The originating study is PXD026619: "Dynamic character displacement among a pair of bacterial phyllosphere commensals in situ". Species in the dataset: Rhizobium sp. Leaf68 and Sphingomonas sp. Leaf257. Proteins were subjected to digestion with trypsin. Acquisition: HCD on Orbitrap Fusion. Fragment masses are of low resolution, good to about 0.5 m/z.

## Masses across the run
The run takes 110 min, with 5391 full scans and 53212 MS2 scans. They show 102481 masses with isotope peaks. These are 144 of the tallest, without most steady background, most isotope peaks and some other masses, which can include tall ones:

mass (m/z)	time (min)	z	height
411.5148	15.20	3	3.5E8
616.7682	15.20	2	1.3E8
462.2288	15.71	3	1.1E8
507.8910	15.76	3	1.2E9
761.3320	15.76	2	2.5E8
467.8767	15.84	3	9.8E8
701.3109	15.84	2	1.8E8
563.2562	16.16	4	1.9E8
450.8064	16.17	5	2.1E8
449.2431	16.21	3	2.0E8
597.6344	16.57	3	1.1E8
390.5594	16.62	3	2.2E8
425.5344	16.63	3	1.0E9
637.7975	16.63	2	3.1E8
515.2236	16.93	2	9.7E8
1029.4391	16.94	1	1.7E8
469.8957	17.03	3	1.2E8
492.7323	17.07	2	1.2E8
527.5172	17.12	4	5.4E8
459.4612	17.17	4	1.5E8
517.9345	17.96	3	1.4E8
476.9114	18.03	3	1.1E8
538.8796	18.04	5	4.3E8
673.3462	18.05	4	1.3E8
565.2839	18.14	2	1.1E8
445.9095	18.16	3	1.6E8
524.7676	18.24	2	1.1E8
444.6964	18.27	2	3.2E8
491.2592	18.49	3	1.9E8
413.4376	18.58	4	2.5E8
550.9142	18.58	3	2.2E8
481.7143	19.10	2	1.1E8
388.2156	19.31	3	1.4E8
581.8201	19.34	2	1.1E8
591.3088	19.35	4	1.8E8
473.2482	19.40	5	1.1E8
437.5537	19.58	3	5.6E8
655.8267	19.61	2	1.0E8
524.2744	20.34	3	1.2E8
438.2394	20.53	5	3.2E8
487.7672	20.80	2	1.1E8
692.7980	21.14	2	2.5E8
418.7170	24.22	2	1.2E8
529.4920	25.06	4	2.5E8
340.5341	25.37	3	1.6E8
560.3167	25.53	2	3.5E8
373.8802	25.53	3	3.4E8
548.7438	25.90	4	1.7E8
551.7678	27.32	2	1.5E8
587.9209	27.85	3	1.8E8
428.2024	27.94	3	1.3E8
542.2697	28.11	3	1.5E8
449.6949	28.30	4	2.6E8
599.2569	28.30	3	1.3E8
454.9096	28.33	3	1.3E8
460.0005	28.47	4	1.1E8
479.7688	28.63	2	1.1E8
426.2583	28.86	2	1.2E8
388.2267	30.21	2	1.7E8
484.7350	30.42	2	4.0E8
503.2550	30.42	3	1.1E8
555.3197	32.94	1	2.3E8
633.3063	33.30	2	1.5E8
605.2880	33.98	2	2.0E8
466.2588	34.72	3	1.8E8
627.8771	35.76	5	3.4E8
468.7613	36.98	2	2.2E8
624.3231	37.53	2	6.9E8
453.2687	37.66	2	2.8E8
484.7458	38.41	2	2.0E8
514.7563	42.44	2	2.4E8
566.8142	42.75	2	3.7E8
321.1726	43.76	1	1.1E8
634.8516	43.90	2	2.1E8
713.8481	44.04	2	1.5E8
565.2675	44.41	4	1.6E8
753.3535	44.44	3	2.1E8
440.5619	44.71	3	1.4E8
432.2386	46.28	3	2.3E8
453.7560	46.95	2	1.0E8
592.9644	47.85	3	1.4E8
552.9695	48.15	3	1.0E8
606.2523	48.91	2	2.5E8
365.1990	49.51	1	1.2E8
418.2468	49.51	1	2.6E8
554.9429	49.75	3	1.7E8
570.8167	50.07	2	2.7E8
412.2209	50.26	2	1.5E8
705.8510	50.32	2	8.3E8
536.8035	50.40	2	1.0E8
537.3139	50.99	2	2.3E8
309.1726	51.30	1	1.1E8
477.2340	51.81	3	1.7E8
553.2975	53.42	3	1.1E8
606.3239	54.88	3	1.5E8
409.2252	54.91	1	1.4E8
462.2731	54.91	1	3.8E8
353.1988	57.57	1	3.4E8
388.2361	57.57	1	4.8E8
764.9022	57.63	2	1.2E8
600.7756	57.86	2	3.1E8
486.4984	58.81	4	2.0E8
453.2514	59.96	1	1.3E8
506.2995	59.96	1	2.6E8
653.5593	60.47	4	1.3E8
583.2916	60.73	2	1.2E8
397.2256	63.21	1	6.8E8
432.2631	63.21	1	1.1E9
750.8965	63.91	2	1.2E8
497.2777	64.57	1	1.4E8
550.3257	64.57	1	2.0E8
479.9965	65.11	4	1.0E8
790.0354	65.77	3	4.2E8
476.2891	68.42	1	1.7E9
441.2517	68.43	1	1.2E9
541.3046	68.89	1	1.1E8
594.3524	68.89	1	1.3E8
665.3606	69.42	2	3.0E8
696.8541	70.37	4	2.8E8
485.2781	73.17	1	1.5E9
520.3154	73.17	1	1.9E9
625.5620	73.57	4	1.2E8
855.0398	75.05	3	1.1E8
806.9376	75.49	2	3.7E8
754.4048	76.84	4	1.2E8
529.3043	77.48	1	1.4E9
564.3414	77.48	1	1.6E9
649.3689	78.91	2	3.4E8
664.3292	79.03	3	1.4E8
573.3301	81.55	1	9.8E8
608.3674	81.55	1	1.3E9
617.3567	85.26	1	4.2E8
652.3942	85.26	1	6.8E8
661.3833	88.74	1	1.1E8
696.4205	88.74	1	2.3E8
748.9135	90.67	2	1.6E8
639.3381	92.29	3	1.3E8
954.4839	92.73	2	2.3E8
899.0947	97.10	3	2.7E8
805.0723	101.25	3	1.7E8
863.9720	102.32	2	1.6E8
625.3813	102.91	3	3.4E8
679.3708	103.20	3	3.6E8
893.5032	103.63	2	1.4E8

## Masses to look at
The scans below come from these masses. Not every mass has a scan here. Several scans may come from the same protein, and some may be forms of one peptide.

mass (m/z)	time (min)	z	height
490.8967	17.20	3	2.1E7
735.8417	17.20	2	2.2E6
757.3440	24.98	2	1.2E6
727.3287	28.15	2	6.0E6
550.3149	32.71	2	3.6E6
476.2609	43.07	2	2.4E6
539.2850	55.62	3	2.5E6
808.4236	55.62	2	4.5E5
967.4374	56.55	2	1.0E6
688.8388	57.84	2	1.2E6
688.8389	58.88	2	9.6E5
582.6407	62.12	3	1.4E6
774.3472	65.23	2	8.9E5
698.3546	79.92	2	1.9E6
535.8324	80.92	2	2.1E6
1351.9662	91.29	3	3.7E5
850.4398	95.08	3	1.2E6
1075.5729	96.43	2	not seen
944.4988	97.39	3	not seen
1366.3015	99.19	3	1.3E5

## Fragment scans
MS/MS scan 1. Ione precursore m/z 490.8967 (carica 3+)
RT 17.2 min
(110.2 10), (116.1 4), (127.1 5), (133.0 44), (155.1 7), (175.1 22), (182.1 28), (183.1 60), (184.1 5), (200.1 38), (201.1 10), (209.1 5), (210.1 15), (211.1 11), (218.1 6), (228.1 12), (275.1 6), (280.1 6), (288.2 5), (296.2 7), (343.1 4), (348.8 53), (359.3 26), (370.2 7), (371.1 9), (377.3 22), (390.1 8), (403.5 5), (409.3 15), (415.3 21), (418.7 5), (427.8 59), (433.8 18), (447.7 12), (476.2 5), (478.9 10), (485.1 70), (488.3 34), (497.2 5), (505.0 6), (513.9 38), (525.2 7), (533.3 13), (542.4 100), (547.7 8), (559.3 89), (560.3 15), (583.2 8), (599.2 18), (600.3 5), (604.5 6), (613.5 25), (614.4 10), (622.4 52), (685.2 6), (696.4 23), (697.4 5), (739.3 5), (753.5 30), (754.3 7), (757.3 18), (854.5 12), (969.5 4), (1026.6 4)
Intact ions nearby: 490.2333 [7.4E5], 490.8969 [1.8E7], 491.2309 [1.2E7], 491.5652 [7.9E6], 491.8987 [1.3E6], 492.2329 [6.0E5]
Labelled peaks: {"175.1": "y1", "288.2": "y2", "359.3": "y3", "488.3": "y4", "559.3": "y5", "696.4": "y6", "348.8": "y6^2", "753.5": "y7", "377.3": "y7^2", "854.5": "y8", "427.8": "y8^2", "969.5": "y9", "1026.6": "y10", "513.9": "y10^2", "542.4": "y11^2", "622.4": "y12^2", "415.3": "y12^3", "228.1": "b2", "418.7": "y8-18^2", "476.2": "y9-18^2", "505.0": "y10-18^2", "533.3": "y11-18^2", "613.5": "y12-18^2", "210.1": "b2-18", "370.2": "b3-18", "371.1": "b3-17", "599.2": "b6-18", "757.3": "b8-18", "447.7": "b9-18^2", "547.7": "b11-18^2", "583.2": "b12-18^2", "200.1": "a2", "110.2": "H immonium", "560.3": "y5 isotope", "697.4": "y6 isotope", "754.3": "y7 isotope"}
First choice: QVC[Carbamidomethyl]GGDTGHAEAIR
Match probability: 99%
From: Peptide methionine sulfoxide reductase MsrA (msrA, A0ABU5LT10, Sphingomonas sanguinis)

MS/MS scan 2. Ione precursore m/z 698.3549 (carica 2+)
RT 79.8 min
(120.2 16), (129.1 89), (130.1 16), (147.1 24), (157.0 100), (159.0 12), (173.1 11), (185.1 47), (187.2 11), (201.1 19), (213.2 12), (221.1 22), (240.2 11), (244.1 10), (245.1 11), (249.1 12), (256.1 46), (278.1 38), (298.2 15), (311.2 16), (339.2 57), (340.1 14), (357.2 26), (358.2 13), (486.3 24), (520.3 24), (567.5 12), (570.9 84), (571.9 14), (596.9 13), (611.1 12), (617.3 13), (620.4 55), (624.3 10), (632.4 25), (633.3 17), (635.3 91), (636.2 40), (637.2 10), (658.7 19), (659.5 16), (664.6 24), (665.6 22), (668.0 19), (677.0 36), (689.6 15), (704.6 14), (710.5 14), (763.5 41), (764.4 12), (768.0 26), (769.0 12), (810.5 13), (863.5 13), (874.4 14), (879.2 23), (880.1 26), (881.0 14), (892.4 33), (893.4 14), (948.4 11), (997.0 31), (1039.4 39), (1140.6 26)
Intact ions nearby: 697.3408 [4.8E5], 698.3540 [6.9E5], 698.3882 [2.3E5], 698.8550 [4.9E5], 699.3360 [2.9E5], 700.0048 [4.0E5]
Labelled peaks: nothing assigned
First choice: unassigned

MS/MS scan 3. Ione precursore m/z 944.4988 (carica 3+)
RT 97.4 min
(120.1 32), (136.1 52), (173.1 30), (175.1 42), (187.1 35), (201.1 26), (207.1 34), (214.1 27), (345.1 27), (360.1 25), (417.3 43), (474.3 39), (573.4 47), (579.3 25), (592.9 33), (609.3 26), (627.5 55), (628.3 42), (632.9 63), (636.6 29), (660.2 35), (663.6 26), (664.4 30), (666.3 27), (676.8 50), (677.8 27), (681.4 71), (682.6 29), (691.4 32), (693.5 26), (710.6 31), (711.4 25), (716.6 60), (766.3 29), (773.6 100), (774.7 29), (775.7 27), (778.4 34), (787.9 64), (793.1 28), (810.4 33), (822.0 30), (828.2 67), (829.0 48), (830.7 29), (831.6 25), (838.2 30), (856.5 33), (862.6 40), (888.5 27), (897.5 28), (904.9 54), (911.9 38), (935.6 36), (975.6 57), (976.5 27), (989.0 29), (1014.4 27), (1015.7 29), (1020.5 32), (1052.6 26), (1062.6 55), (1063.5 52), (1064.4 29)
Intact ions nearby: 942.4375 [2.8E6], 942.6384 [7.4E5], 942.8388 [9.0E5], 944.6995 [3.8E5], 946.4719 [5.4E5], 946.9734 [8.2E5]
Labelled peaks: nothing assigned
First choice: no reliable match

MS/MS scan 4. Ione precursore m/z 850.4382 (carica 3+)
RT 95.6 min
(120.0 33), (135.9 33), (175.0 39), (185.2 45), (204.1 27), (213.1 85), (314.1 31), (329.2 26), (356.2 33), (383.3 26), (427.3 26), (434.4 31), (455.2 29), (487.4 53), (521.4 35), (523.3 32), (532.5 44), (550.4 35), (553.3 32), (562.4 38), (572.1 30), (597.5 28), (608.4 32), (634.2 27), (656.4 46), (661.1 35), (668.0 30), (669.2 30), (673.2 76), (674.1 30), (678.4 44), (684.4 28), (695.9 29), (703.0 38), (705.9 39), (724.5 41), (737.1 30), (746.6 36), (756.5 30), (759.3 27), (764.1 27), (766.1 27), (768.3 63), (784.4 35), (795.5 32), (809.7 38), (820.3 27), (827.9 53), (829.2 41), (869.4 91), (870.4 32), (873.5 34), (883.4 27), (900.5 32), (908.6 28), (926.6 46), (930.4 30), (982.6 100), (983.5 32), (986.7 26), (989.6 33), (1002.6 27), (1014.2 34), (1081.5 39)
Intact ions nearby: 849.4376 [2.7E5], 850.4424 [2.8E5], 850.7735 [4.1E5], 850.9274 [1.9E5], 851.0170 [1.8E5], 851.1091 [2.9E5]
Labelled peaks: {"175.0": "y1", "434.4": "y4", "521.4": "y5", "608.4": "y6", "768.3": "y7", "869.4": "y8", "982.6": "y9", "1081.5": "y10", "989.6": "y20^2", "756.5": "b8", "926.6": "b10", "678.4": "b15^2", "784.4": "b17^2", "908.6": "b10-18", "870.4": "y8 isotope", "983.5": "y9 isotope"}
First choice: GGRAETLAGLSGLGDLVLTC[Carbamidomethyl]SSTASR
Match probability: 99%
From: Glycerol-3-phosphate dehydrogenase [NAD(P)+] (gpsA, A0ABU5LRB4, Sphingomonas sanguinis)

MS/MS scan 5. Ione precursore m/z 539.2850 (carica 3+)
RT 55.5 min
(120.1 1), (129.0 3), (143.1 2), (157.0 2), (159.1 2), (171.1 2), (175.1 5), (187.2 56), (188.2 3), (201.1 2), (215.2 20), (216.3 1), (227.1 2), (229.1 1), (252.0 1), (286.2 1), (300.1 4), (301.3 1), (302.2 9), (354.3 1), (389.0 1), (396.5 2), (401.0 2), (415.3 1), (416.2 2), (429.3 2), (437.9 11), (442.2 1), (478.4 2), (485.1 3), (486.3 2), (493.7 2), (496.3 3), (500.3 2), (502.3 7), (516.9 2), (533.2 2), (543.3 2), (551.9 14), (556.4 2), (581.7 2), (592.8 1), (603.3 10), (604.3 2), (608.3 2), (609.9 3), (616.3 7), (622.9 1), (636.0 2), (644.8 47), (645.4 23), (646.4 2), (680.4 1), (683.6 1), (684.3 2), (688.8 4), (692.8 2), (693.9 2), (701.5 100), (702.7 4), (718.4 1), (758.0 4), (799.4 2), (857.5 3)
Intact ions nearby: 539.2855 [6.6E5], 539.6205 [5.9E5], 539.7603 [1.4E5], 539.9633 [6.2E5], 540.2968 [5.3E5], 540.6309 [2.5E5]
Labelled peaks: {"175.1": "y1", "603.3": "y5", "302.2": "y5^2", "437.9": "y8^2", "551.9": "y10^2", "616.3": "y11^2", "644.8": "y12^2", "701.5": "y13^2", "758.0": "y14^2", "215.2": "b2", "857.5": "y8-17", "636.0": "y12-18^2", "496.3": "b5-18", "187.2": "a2", "300.1": "a3", "604.3": "y5 isotope"}
First choice: TLLGEVEGVDTGNRR
Match probability: 99%
From: NADH:ubiquinone reductase (non-electrogenic) (HKX05_05155, A0A7Y7QYK3, Sphingomonas sanguinis)

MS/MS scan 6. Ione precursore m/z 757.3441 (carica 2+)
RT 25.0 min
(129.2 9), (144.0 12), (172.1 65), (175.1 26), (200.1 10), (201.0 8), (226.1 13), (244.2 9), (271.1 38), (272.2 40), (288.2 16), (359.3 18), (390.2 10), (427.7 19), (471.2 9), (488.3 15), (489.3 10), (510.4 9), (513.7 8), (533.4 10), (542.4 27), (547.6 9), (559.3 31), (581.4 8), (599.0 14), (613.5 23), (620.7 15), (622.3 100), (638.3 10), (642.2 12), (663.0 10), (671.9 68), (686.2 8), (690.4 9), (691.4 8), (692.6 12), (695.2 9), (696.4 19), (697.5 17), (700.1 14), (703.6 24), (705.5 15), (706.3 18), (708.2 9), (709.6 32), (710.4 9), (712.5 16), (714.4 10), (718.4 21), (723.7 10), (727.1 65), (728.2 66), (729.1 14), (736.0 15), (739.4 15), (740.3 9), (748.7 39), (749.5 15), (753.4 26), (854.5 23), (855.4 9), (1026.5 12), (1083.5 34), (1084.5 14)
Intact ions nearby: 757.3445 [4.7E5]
Against scan 1, this peptide measures about 43.01 Da heavier. Recurring here: that scan's y2, y3, y5, y6, y7, y8, y8^2 and y12^2. Moved by the same mass: that scan's b2 to 271.1.
Labelled peaks: {"175.1": "y1", "288.2": "y2", "359.3": "y3", "559.3": "y5", "696.4": "y6", "753.4": "y7", "854.5": "y8", "427.7": "y8^2", "1083.5": "y11", "622.3": "y12^2", "671.9": "y13^2", "172.1": "b1", "271.1": "b2", "642.2": "b6-18", "144.0": "a1", "471.2": "b4-17 or y4-17", "488.3": "y4 or b4", "513.7": "y10^2 or b10^2", "542.4": "y11^2 or y5-17", "1026.5": "y10 or b10", "748.7": "precursor-18^2", "855.4": "y8 isotope", "1084.5": "y11 isotope"}
First choice: [Carbamyl]-QVC[Carbamidomethyl]GGDTGHAEAIR
Match probability: 90%
From: Peptide methionine sulfoxide reductase MsrA (msrA, A0ABU5LT10, Sphingomonas sanguinis)

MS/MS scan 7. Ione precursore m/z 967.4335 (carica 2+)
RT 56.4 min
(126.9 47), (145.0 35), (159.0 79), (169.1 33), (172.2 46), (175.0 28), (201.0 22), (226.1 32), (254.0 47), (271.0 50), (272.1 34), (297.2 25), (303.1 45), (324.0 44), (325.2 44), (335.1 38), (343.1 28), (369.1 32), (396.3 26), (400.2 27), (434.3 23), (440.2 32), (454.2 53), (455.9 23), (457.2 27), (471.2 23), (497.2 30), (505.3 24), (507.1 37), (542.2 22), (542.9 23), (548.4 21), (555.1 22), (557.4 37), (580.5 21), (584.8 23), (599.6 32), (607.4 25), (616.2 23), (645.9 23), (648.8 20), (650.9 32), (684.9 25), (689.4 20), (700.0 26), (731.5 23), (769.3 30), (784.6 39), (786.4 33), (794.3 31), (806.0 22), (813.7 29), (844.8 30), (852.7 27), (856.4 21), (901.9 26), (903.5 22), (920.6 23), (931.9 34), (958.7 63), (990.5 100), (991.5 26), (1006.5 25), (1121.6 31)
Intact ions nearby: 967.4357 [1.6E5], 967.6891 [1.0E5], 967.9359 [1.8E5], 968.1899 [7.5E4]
Labelled peaks: {"175.0": "y1", "335.1": "y2", "434.3": "y3", "505.3": "y4", "794.3": "y6", "990.5": "y8", "1121.6": "y9", "903.5": "y17^2", "271.0": "b3", "471.2": "b5", "542.2": "b6", "616.2": "y5-18", "454.2": "b5-17", "172.2": "a2", "958.7": "precursor-18^2", "991.5": "y8 isotope"}
First choice: QAAAEAGVDMPVC[Carbamidomethyl]EAVC[Carbamidomethyl]R
Match probability: 99%
From: Glycerol-3-phosphate dehydrogenase [NAD(P)+] (gpsA, A0ABU5LRB4, Sphingomonas sanguinis)

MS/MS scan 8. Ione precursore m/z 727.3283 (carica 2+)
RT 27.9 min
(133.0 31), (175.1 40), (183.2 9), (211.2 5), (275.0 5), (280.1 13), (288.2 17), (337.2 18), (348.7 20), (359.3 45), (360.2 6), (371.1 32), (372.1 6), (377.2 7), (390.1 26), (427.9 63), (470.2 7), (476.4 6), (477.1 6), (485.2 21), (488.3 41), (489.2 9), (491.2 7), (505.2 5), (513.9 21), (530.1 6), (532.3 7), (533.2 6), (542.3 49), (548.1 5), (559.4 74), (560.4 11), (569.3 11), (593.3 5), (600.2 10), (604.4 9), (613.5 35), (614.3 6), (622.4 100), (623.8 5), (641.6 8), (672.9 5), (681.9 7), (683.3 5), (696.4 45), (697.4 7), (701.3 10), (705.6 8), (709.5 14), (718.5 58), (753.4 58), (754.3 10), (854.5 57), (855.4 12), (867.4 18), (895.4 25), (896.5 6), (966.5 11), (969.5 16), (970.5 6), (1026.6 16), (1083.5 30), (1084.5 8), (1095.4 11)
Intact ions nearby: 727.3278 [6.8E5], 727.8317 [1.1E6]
Compared with scan 1, this peptide measures about 17.03 Da lighter. Shared peaks include that scan's y7, y7^2, y8, y8^2, y9, y10, y10^2 and y12^2. Moved by the same mass: scan 1's b2 to 211.2.
Labelled peaks: {"175.1": "y1", "288.2": "y2", "359.3": "y3", "488.3": "y4", "559.4": "y5", "696.4": "y6", "753.4": "y7", "377.2": "y7^2", "854.5": "y8", "427.9": "y8^2", "969.5": "y9", "1026.6": "y10", "513.9": "y10^2", "1083.5": "y11", "622.4": "y12^2", "211.2": "b2", "371.1": "b3", "485.2": "b5", "600.2": "b6", "701.3": "b7", "895.4": "b9", "966.5": "b10", "1095.4": "b11", "476.4": "y9-18^2", "683.3": "b7-18", "183.2": "a2", "867.4": "a9", "542.3": "y11^2 or y5-17", "718.5": "precursor-18^2", "360.2": "y3 isotope", "372.1": "b3 isotope", "489.2": "y4 isotope", "560.4": "y5 isotope", "697.4": "y6 isotope", "754.3": "y7 isotope", "855.4": "y8 isotope", "896.5": "b9 isotope", "970.5": "y9 isotope", "1084.5": "y11 isotope"}
First choice: [Gln->pyro-Glu]-QVC[Carbamidomethyl]GGDTGHAEAIR
Match probability: 99%
From: Peptide methionine sulfoxide reductase MsrA (msrA, A0ABU5LT10, Sphingomonas sanguinis)

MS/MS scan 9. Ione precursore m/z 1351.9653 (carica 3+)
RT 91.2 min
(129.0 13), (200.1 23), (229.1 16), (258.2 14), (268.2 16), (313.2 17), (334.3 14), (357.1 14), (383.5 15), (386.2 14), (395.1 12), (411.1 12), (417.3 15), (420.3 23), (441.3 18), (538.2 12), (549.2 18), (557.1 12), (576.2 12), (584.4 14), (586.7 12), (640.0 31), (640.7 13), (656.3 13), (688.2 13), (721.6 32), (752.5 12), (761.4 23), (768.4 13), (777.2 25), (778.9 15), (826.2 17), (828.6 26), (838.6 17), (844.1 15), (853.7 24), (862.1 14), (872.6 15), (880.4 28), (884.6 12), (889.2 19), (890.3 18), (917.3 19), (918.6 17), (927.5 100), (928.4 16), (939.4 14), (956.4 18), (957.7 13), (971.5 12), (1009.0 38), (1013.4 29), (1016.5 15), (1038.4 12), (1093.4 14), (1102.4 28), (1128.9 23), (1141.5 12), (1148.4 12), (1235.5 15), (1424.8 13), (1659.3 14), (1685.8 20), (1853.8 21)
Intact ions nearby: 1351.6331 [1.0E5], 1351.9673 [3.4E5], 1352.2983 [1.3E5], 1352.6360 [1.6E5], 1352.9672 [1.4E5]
Labelled peaks: {"420.3": "y4", "549.2": "y5", "1013.4": "y8", "1141.5": "y9", "640.0": "y10^2", "721.6": "y11^2", "778.9": "y12^2", "1853.8": "y15", "927.5": "y15^2", "1009.0": "y16^2", "1102.4": "y17^2", "200.1": "b2", "441.3": "b5", "862.1": "b17^2", "538.2": "b6-18", "880.4": "b9 or y7-18", "1685.8": "y28^2 or y13"}
First choice: AQAGLDKPVVTTIEPMAEWYPAEDYHQDYWETSGR
Match probability: 99%
From: Peptide methionine sulfoxide reductase MsrA (msrA, A0ABU5LT10, Sphingomonas sanguinis)

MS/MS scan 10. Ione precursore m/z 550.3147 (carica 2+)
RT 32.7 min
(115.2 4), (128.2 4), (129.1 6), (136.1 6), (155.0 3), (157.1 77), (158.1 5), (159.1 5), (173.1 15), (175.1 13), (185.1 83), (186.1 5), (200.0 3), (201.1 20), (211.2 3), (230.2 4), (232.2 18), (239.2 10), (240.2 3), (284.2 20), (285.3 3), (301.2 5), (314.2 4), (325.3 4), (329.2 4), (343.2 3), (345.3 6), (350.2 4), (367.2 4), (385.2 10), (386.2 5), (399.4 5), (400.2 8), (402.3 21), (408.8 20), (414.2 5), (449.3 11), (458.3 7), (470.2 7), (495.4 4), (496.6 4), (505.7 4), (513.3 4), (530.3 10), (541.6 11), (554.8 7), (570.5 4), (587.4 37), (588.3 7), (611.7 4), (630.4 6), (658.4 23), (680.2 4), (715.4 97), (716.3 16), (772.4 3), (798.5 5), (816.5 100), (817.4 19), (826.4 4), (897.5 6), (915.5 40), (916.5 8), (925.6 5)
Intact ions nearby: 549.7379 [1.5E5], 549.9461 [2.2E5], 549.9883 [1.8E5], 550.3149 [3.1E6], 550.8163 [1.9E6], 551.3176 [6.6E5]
Labelled peaks: {"175.1": "y1", "232.2": "y2", "345.3": "y3", "402.3": "y4", "530.3": "y5", "587.4": "y6", "658.4": "y7", "715.4": "y8", "816.5": "y9", "408.8": "y9^2", "915.5": "y10", "458.3": "y10^2", "185.1": "b2", "284.2": "b3", "385.2": "b4", "925.6": "b11", "798.5": "y9-18", "449.3": "y10-18^2", "367.2": "b4-18", "414.2": "a5", "157.1": "a2 or y1-18", "541.6": "precursor-18^2", "588.3": "y6 isotope", "716.3": "y8 isotope", "817.4": "y9 isotope", "916.5": "y10 isotope"}
First choice: AIVTGAGQGIGR
Match probability: 99%
From: SDR family oxidoreductase (N4G62_07545, A0ABU5LPL4, Sphingomonas sanguinis)

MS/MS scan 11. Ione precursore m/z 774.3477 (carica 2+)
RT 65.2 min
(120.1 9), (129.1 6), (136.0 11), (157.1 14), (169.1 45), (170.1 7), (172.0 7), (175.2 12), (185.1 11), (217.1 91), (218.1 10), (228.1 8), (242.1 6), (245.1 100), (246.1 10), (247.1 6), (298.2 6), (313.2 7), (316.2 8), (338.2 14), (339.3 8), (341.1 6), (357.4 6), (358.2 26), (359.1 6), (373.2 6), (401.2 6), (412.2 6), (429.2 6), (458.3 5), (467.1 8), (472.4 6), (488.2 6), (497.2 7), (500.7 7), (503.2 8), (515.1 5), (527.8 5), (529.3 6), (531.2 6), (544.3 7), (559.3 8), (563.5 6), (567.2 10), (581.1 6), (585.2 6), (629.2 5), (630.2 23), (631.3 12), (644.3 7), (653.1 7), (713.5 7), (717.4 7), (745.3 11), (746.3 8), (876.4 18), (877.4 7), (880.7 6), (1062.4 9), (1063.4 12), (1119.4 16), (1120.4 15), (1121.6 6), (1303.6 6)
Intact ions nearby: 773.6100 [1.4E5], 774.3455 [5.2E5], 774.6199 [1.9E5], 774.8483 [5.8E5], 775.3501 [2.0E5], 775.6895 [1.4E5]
Labelled peaks: {"175.2": "y1", "338.2": "y2", "467.1": "y3", "630.2": "y4", "745.3": "y5", "876.4": "y6", "503.2": "y7^2", "1062.4": "y8", "1119.4": "y9", "1303.6": "y11", "245.1": "b2", "358.2": "b3", "429.2": "b4", "157.1": "y1-18", "228.1": "b2-17", "341.1": "b3-17", "412.2": "b4-17", "1063.4": "b10-18", "217.1": "a2", "401.2": "a4", "458.3": "a5", "136.0": "Y immonium", "359.1": "b3 isotope", "631.3": "y4 isotope", "877.4": "y6 isotope"}
First choice: IMLAGGEMDYEYR
Match probability: 99%
From: DeoR/GlpR family DNA-binding transcription regulator (N4G62_03895, A0ABU5LML8, Sphingomonas sanguinis)

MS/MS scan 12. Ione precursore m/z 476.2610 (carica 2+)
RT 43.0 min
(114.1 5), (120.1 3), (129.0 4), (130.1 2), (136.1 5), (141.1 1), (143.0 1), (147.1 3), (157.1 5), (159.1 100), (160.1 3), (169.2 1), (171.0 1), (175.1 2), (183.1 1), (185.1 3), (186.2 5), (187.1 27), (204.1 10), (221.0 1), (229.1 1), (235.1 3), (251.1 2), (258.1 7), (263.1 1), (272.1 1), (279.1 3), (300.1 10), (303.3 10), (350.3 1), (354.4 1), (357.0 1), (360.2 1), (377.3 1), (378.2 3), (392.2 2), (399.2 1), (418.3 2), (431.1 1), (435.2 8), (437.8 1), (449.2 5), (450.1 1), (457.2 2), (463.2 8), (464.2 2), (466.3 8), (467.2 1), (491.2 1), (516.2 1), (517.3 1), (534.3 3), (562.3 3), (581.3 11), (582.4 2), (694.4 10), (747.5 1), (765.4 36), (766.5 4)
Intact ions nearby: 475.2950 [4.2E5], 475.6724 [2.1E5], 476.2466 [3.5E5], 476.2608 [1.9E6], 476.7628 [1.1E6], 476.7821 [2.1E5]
Labelled peaks: {"147.1": "y1", "204.1": "y2", "303.3": "y3", "466.3": "y4", "581.3": "y5", "694.4": "y6", "765.4": "y7", "187.1": "b2", "258.1": "b3", "129.0": "y1-18", "186.2": "y2-18", "449.2": "y4-17", "159.1": "a2", "136.1": "Y immonium", "450.1": "y4-17 isotope", "467.2": "y4 isotope", "582.4": "y5 isotope", "766.5": "y7 isotope"}
First choice: SVALDYVGK
Match probability: 98%
From: SDR family oxidoreductase (N4G62_07545, A0ABU5LPL4, Sphingomonas sanguinis)

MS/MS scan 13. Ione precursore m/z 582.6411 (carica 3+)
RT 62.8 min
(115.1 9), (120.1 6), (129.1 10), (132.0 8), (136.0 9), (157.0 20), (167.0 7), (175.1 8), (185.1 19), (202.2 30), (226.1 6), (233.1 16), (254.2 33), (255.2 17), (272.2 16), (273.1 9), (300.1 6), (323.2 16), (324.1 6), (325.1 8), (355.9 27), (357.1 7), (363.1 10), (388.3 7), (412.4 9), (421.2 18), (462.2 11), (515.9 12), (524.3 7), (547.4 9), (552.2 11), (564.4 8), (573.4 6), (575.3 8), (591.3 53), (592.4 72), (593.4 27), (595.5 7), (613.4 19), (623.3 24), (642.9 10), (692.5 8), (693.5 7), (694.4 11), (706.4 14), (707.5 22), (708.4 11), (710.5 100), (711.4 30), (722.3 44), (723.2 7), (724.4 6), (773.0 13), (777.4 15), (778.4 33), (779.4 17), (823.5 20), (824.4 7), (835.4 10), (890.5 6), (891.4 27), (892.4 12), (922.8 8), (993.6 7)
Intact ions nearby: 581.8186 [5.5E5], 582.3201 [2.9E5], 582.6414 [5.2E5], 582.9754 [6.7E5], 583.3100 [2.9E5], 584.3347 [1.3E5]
Labelled peaks: {"388.3": "y3", "613.4": "y5", "710.5": "y6", "355.9": "y6^2", "823.5": "y7", "412.4": "y7^2", "922.8": "y8", "993.6": "y9", "642.9": "y11^2", "773.0": "y13^2", "515.9": "y13^3", "202.2": "b2", "129.1": "y1-18", "595.5": "y5-18", "692.5": "y6-18", "185.1": "b2-17", "136.0": "Y immonium", "711.4": "y6 isotope"}
First choice: SNPYC[Carbamidomethyl]MAVIPPKLQK
Match probability: 99%
From: Peptide methionine sulfoxide reductase MsrA (msrA, A0ABU5LT10, Sphingomonas sanguinis)

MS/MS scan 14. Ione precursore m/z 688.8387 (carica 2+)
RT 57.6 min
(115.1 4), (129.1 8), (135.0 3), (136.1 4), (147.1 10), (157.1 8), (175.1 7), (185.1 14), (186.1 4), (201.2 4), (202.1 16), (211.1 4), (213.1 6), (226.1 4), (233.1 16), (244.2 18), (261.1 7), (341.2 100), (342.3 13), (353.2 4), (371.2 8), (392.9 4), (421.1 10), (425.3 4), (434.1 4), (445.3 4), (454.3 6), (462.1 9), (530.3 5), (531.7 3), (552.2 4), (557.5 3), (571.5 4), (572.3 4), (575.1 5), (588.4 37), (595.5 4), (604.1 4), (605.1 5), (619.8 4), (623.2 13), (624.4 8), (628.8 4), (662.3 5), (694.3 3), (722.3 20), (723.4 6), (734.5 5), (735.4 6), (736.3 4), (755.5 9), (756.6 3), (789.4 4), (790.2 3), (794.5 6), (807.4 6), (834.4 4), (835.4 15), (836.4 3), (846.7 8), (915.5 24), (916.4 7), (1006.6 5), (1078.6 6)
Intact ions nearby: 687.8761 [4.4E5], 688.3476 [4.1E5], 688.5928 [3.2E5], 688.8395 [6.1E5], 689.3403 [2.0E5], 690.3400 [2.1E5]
Compared with scan 13, this peptide measures about 369.24 Da lighter. Shared peaks include scan 13's b2. Moved by the same mass, divided by the ion's charge: scan 13's y5 to 244.2 (y2 here), y6 to 341.2 (y3 here), y7 to 454.3 (y4 here), y13^2 to 588.4 (y10^2 here).
Labelled peaks: {"147.1": "y1", "244.2": "y2", "341.2": "y3", "454.3": "y4", "755.5": "y7", "915.5": "y8", "1078.6": "y9", "588.4": "y10^2", "202.1": "b2", "462.1": "b4", "129.1": "y1-18", "226.1": "y2-18", "185.1": "b2-17", "445.3": "b4-17", "434.1": "a4", "136.1": "Y immonium", "756.6": "y7 isotope", "916.4": "y8 isotope"}
First choice: SNPYC[Carbamidomethyl]MAVIPPK
Match probability: 99%
From: Peptide methionine sulfoxide reductase MsrA (msrA, A0ABU5LT10, Sphingomonas sanguinis)

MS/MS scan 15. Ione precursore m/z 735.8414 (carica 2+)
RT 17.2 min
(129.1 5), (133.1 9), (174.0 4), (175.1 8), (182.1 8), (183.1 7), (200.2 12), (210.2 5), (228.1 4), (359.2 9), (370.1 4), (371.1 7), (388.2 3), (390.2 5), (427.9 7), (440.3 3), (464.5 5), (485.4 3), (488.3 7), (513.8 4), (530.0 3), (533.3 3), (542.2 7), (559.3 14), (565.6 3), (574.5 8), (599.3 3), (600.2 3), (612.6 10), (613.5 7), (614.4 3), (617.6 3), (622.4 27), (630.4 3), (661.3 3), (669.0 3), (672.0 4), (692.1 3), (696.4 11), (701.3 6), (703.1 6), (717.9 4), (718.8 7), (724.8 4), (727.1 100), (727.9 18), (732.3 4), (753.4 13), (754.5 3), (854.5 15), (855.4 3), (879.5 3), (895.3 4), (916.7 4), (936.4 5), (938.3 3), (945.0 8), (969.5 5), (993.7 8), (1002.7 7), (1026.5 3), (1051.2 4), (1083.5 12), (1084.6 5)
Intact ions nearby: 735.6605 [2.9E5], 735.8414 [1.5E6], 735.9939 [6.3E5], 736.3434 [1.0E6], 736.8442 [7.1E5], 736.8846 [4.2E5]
Same neutral mass as scan 1, in a different charge state and at about the same time. The peaks in common include scan 1's y5, y6, y7, y8, y9, y10, y10^2 and y12^2.
Labelled peaks: {"175.1": "y1", "359.2": "y3", "488.3": "y4", "559.3": "y5", "696.4": "y6", "753.4": "y7", "854.5": "y8", "969.5": "y9", "1026.5": "y10", "513.8": "y10^2", "1083.5": "y11", "622.4": "y12^2", "228.1": "b2", "388.2": "b3", "210.2": "b2-18", "370.1": "b3-18", "371.1": "b3-17", "599.3": "b6-18", "600.2": "b6-17", "701.3": "b7-17", "895.3": "b9-17", "200.2": "a2", "727.1": "precursor-18^2", "754.5": "y7 isotope", "855.4": "y8 isotope", "1084.6": "y11 isotope"}
First choice: QVC[Carbamidomethyl]GGDTGHAEAIR
Match probability: 99%
From: Peptide methionine sulfoxide reductase MsrA (msrA, A0ABU5LT10, Sphingomonas sanguinis)

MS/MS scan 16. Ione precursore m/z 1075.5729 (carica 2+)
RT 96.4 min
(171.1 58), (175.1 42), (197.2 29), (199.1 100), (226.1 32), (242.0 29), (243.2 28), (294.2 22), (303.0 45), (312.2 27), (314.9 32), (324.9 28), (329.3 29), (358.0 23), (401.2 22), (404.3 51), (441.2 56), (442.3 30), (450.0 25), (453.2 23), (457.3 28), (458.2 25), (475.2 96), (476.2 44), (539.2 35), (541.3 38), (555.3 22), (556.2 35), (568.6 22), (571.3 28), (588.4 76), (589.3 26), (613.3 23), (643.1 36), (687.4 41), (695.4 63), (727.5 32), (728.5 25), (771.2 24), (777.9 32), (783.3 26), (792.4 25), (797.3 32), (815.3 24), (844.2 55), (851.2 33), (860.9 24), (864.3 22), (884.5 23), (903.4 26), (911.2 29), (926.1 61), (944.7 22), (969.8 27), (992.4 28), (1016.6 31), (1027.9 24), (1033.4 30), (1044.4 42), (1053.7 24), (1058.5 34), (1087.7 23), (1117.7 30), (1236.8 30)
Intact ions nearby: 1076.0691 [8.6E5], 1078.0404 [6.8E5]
Labelled peaks: {"175.1": "y1", "303.0": "y3", "404.3": "y4", "475.2": "y5", "588.4": "y6", "687.4": "y7", "1016.6": "y10", "1236.8": "y12", "199.1": "b2", "312.2": "b3", "441.2": "b4", "556.2": "b5", "613.3": "b6", "457.3": "y5-18", "571.3": "y6-17", "884.5": "y9-17", "294.2": "b3-18", "783.3": "b8-18", "171.1": "a2", "589.3": "y6 isotope"}
First choice: VVLEDGSTLGYDTLVIATGAR
Match probability: 99%
From: NADH:ubiquinone reductase (non-electrogenic) (HKX05_05155, A0A7Y7QYK3, Sphingomonas sanguinis)

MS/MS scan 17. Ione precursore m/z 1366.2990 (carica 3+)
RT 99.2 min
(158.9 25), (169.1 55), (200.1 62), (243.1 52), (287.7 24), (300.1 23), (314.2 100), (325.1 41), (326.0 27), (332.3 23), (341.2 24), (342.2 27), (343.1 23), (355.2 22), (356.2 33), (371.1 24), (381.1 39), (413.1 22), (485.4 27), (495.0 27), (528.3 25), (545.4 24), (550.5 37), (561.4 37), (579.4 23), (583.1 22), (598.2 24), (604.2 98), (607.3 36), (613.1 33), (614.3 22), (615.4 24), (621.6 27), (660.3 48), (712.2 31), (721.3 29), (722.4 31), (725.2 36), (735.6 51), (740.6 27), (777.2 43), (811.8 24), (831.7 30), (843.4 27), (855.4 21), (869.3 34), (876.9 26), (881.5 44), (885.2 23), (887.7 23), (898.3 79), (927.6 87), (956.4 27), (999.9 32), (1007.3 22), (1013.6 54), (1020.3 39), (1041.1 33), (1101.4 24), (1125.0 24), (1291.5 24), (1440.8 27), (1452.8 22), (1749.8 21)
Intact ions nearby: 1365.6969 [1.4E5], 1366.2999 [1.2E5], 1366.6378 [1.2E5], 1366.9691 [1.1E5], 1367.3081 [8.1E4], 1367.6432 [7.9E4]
Labelled peaks: {"735.6": "y6", "898.3": "y7", "1013.6": "y8", "721.3": "y11^2", "843.4": "y13^2", "927.6": "y15^2", "1749.8": "y29^2", "243.1": "b2", "314.2": "b3", "371.1": "b4", "300.1": "b6^2", "413.1": "b8^2", "613.1": "b12^2", "1041.1": "b19^2", "158.9": "W immonium"}
First choice: [Carbamyl]-AQAGLDKPVVTTIEPMAEWYPAEDYHQDYWETSGR
Match probability: 40%
Other possibilities: none of these - 60%
From: Peptide methionine sulfoxide reductase MsrA (msrA, A0ABU5LT10, Sphingomonas sanguinis), if the peptide is right

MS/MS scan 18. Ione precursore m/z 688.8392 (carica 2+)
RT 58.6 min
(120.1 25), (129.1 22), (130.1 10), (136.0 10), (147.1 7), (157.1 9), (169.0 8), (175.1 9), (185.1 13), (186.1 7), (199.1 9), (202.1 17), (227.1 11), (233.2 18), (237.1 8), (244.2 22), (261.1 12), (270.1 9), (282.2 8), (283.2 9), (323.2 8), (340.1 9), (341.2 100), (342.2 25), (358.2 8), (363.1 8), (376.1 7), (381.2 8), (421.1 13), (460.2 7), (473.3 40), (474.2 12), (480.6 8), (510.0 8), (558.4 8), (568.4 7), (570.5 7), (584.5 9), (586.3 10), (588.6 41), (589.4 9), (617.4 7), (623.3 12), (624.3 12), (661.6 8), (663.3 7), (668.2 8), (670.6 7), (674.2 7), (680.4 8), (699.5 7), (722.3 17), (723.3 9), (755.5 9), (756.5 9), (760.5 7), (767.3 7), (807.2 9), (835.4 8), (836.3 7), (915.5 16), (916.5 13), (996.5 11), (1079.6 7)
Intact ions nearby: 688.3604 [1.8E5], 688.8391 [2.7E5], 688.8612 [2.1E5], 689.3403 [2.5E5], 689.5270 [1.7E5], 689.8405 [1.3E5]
The same precursor as scan 14. Recurring here: scan 14's b2, y1, y2, y3, y7, y8 and y10^2.
Labelled peaks: {"147.1": "y1", "244.2": "y2", "341.2": "y3", "624.3": "y6", "755.5": "y7", "915.5": "y8", "588.6": "y10^2", "202.1": "b2", "129.1": "y1-18", "227.1": "y2-17", "323.2": "y3-18", "185.1": "b2-17", "807.2": "b7-17", "136.0": "Y immonium"}
First choice: SNPYC[Carbamidomethyl]MAVIPPK
Match probability: 99%
From: Peptide methionine sulfoxide reductase MsrA (msrA, A0ABU5LT10, Sphingomonas sanguinis)

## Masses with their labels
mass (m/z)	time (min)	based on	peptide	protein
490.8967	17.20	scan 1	QVC[Carbamidomethyl]GGDTGHAEAIR	msrA
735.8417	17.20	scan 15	QVC[Carbamidomethyl]GGDTGHAEAIR	msrA
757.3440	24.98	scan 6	[Carbamyl]-QVC[Carbamidomethyl]GGDTGHAEAIR	msrA
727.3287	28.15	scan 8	[Gln->pyro-Glu]-QVC[Carbamidomethyl]GGDTGHAEAIR	msrA
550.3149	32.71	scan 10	AIVTGAGQGIGR	SDR family oxidoreductase (A0ABU5LPL4)
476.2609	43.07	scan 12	SVALDYVGK	SDR family oxidoreductase (A0ABU5LPL4)
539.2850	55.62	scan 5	TLLGEVEGVDTGNRR	NADH:ubiquinone reductase (non-electrogenic) (A0A7Y7QYK3)
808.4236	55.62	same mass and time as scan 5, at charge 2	TLLGEVEGVDTGNRR	NADH:ubiquinone reductase (non-electrogenic) (A0A7Y7QYK3)
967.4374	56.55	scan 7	QAAAEAGVDMPVC[Carbamidomethyl]EAVC[Carbamidomethyl]R	gpsA
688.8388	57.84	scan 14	SNPYC[Carbamidomethyl]MAVIPPK	msrA
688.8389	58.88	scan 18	SNPYC[Carbamidomethyl]MAVIPPK	msrA
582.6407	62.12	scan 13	SNPYC[Carbamidomethyl]MAVIPPKLQK	msrA
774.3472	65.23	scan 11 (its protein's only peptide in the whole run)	IMLAGGEMDYEYR	DeoR/GlpR family DNA-binding transcription regulator (A0ABU5LML8) (rests on one peptide)
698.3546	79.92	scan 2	unknown	-
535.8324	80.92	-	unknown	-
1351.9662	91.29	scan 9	AQAGLDKPVVTTIEPMAEWYPAEDYHQDYWETSGR	msrA
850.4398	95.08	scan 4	GGRAETLAGLSGLGDLVLTC[Carbamidomethyl]SSTASR	gpsA
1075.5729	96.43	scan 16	VVLEDGSTLGYDTLVIATGAR	NADH:ubiquinone reductase (non-electrogenic) (A0A7Y7QYK3)
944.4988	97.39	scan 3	unknown	-
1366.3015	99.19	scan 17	[Carbamyl]-AQAGLDKPVVTTIEPMAEWYPAEDYHQDYWETSGR (only a guess)	msrA, if the peptide is right

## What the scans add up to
- Scans 1, 6, 8, 9, 13, 14, 15 and 18: 4 peptides of Peptide methionine sulfoxide reductase MsrA (msrA, A0ABU5LT10, Sphingomonas sanguinis). These scans cover residues 44-57 and 116-165 of its 179 residues. Scan 17 may belong here too.
- Scans 4 and 7: 2 peptides of Glycerol-3-phosphate dehydrogenase [NAD(P)+] (gpsA, A0ABU5LRB4, Sphingomonas sanguinis). These scans cover residues 223-248 and 284-301 of its 325 residues.
- Scans 5 and 16: 2 peptides of NADH:ubiquinone reductase (non-electrogenic) (HKX05_05155, A0A7Y7QYK3, Sphingomonas sanguinis). These scans cover residues 84-119 of its 443 residues.
- Scans 10 and 12: 2 peptides of SDR family oxidoreductase (N4G62_07545, A0ABU5LPL4, Sphingomonas sanguinis). These scans cover residues 9-20 and 157-165 of its 243 residues.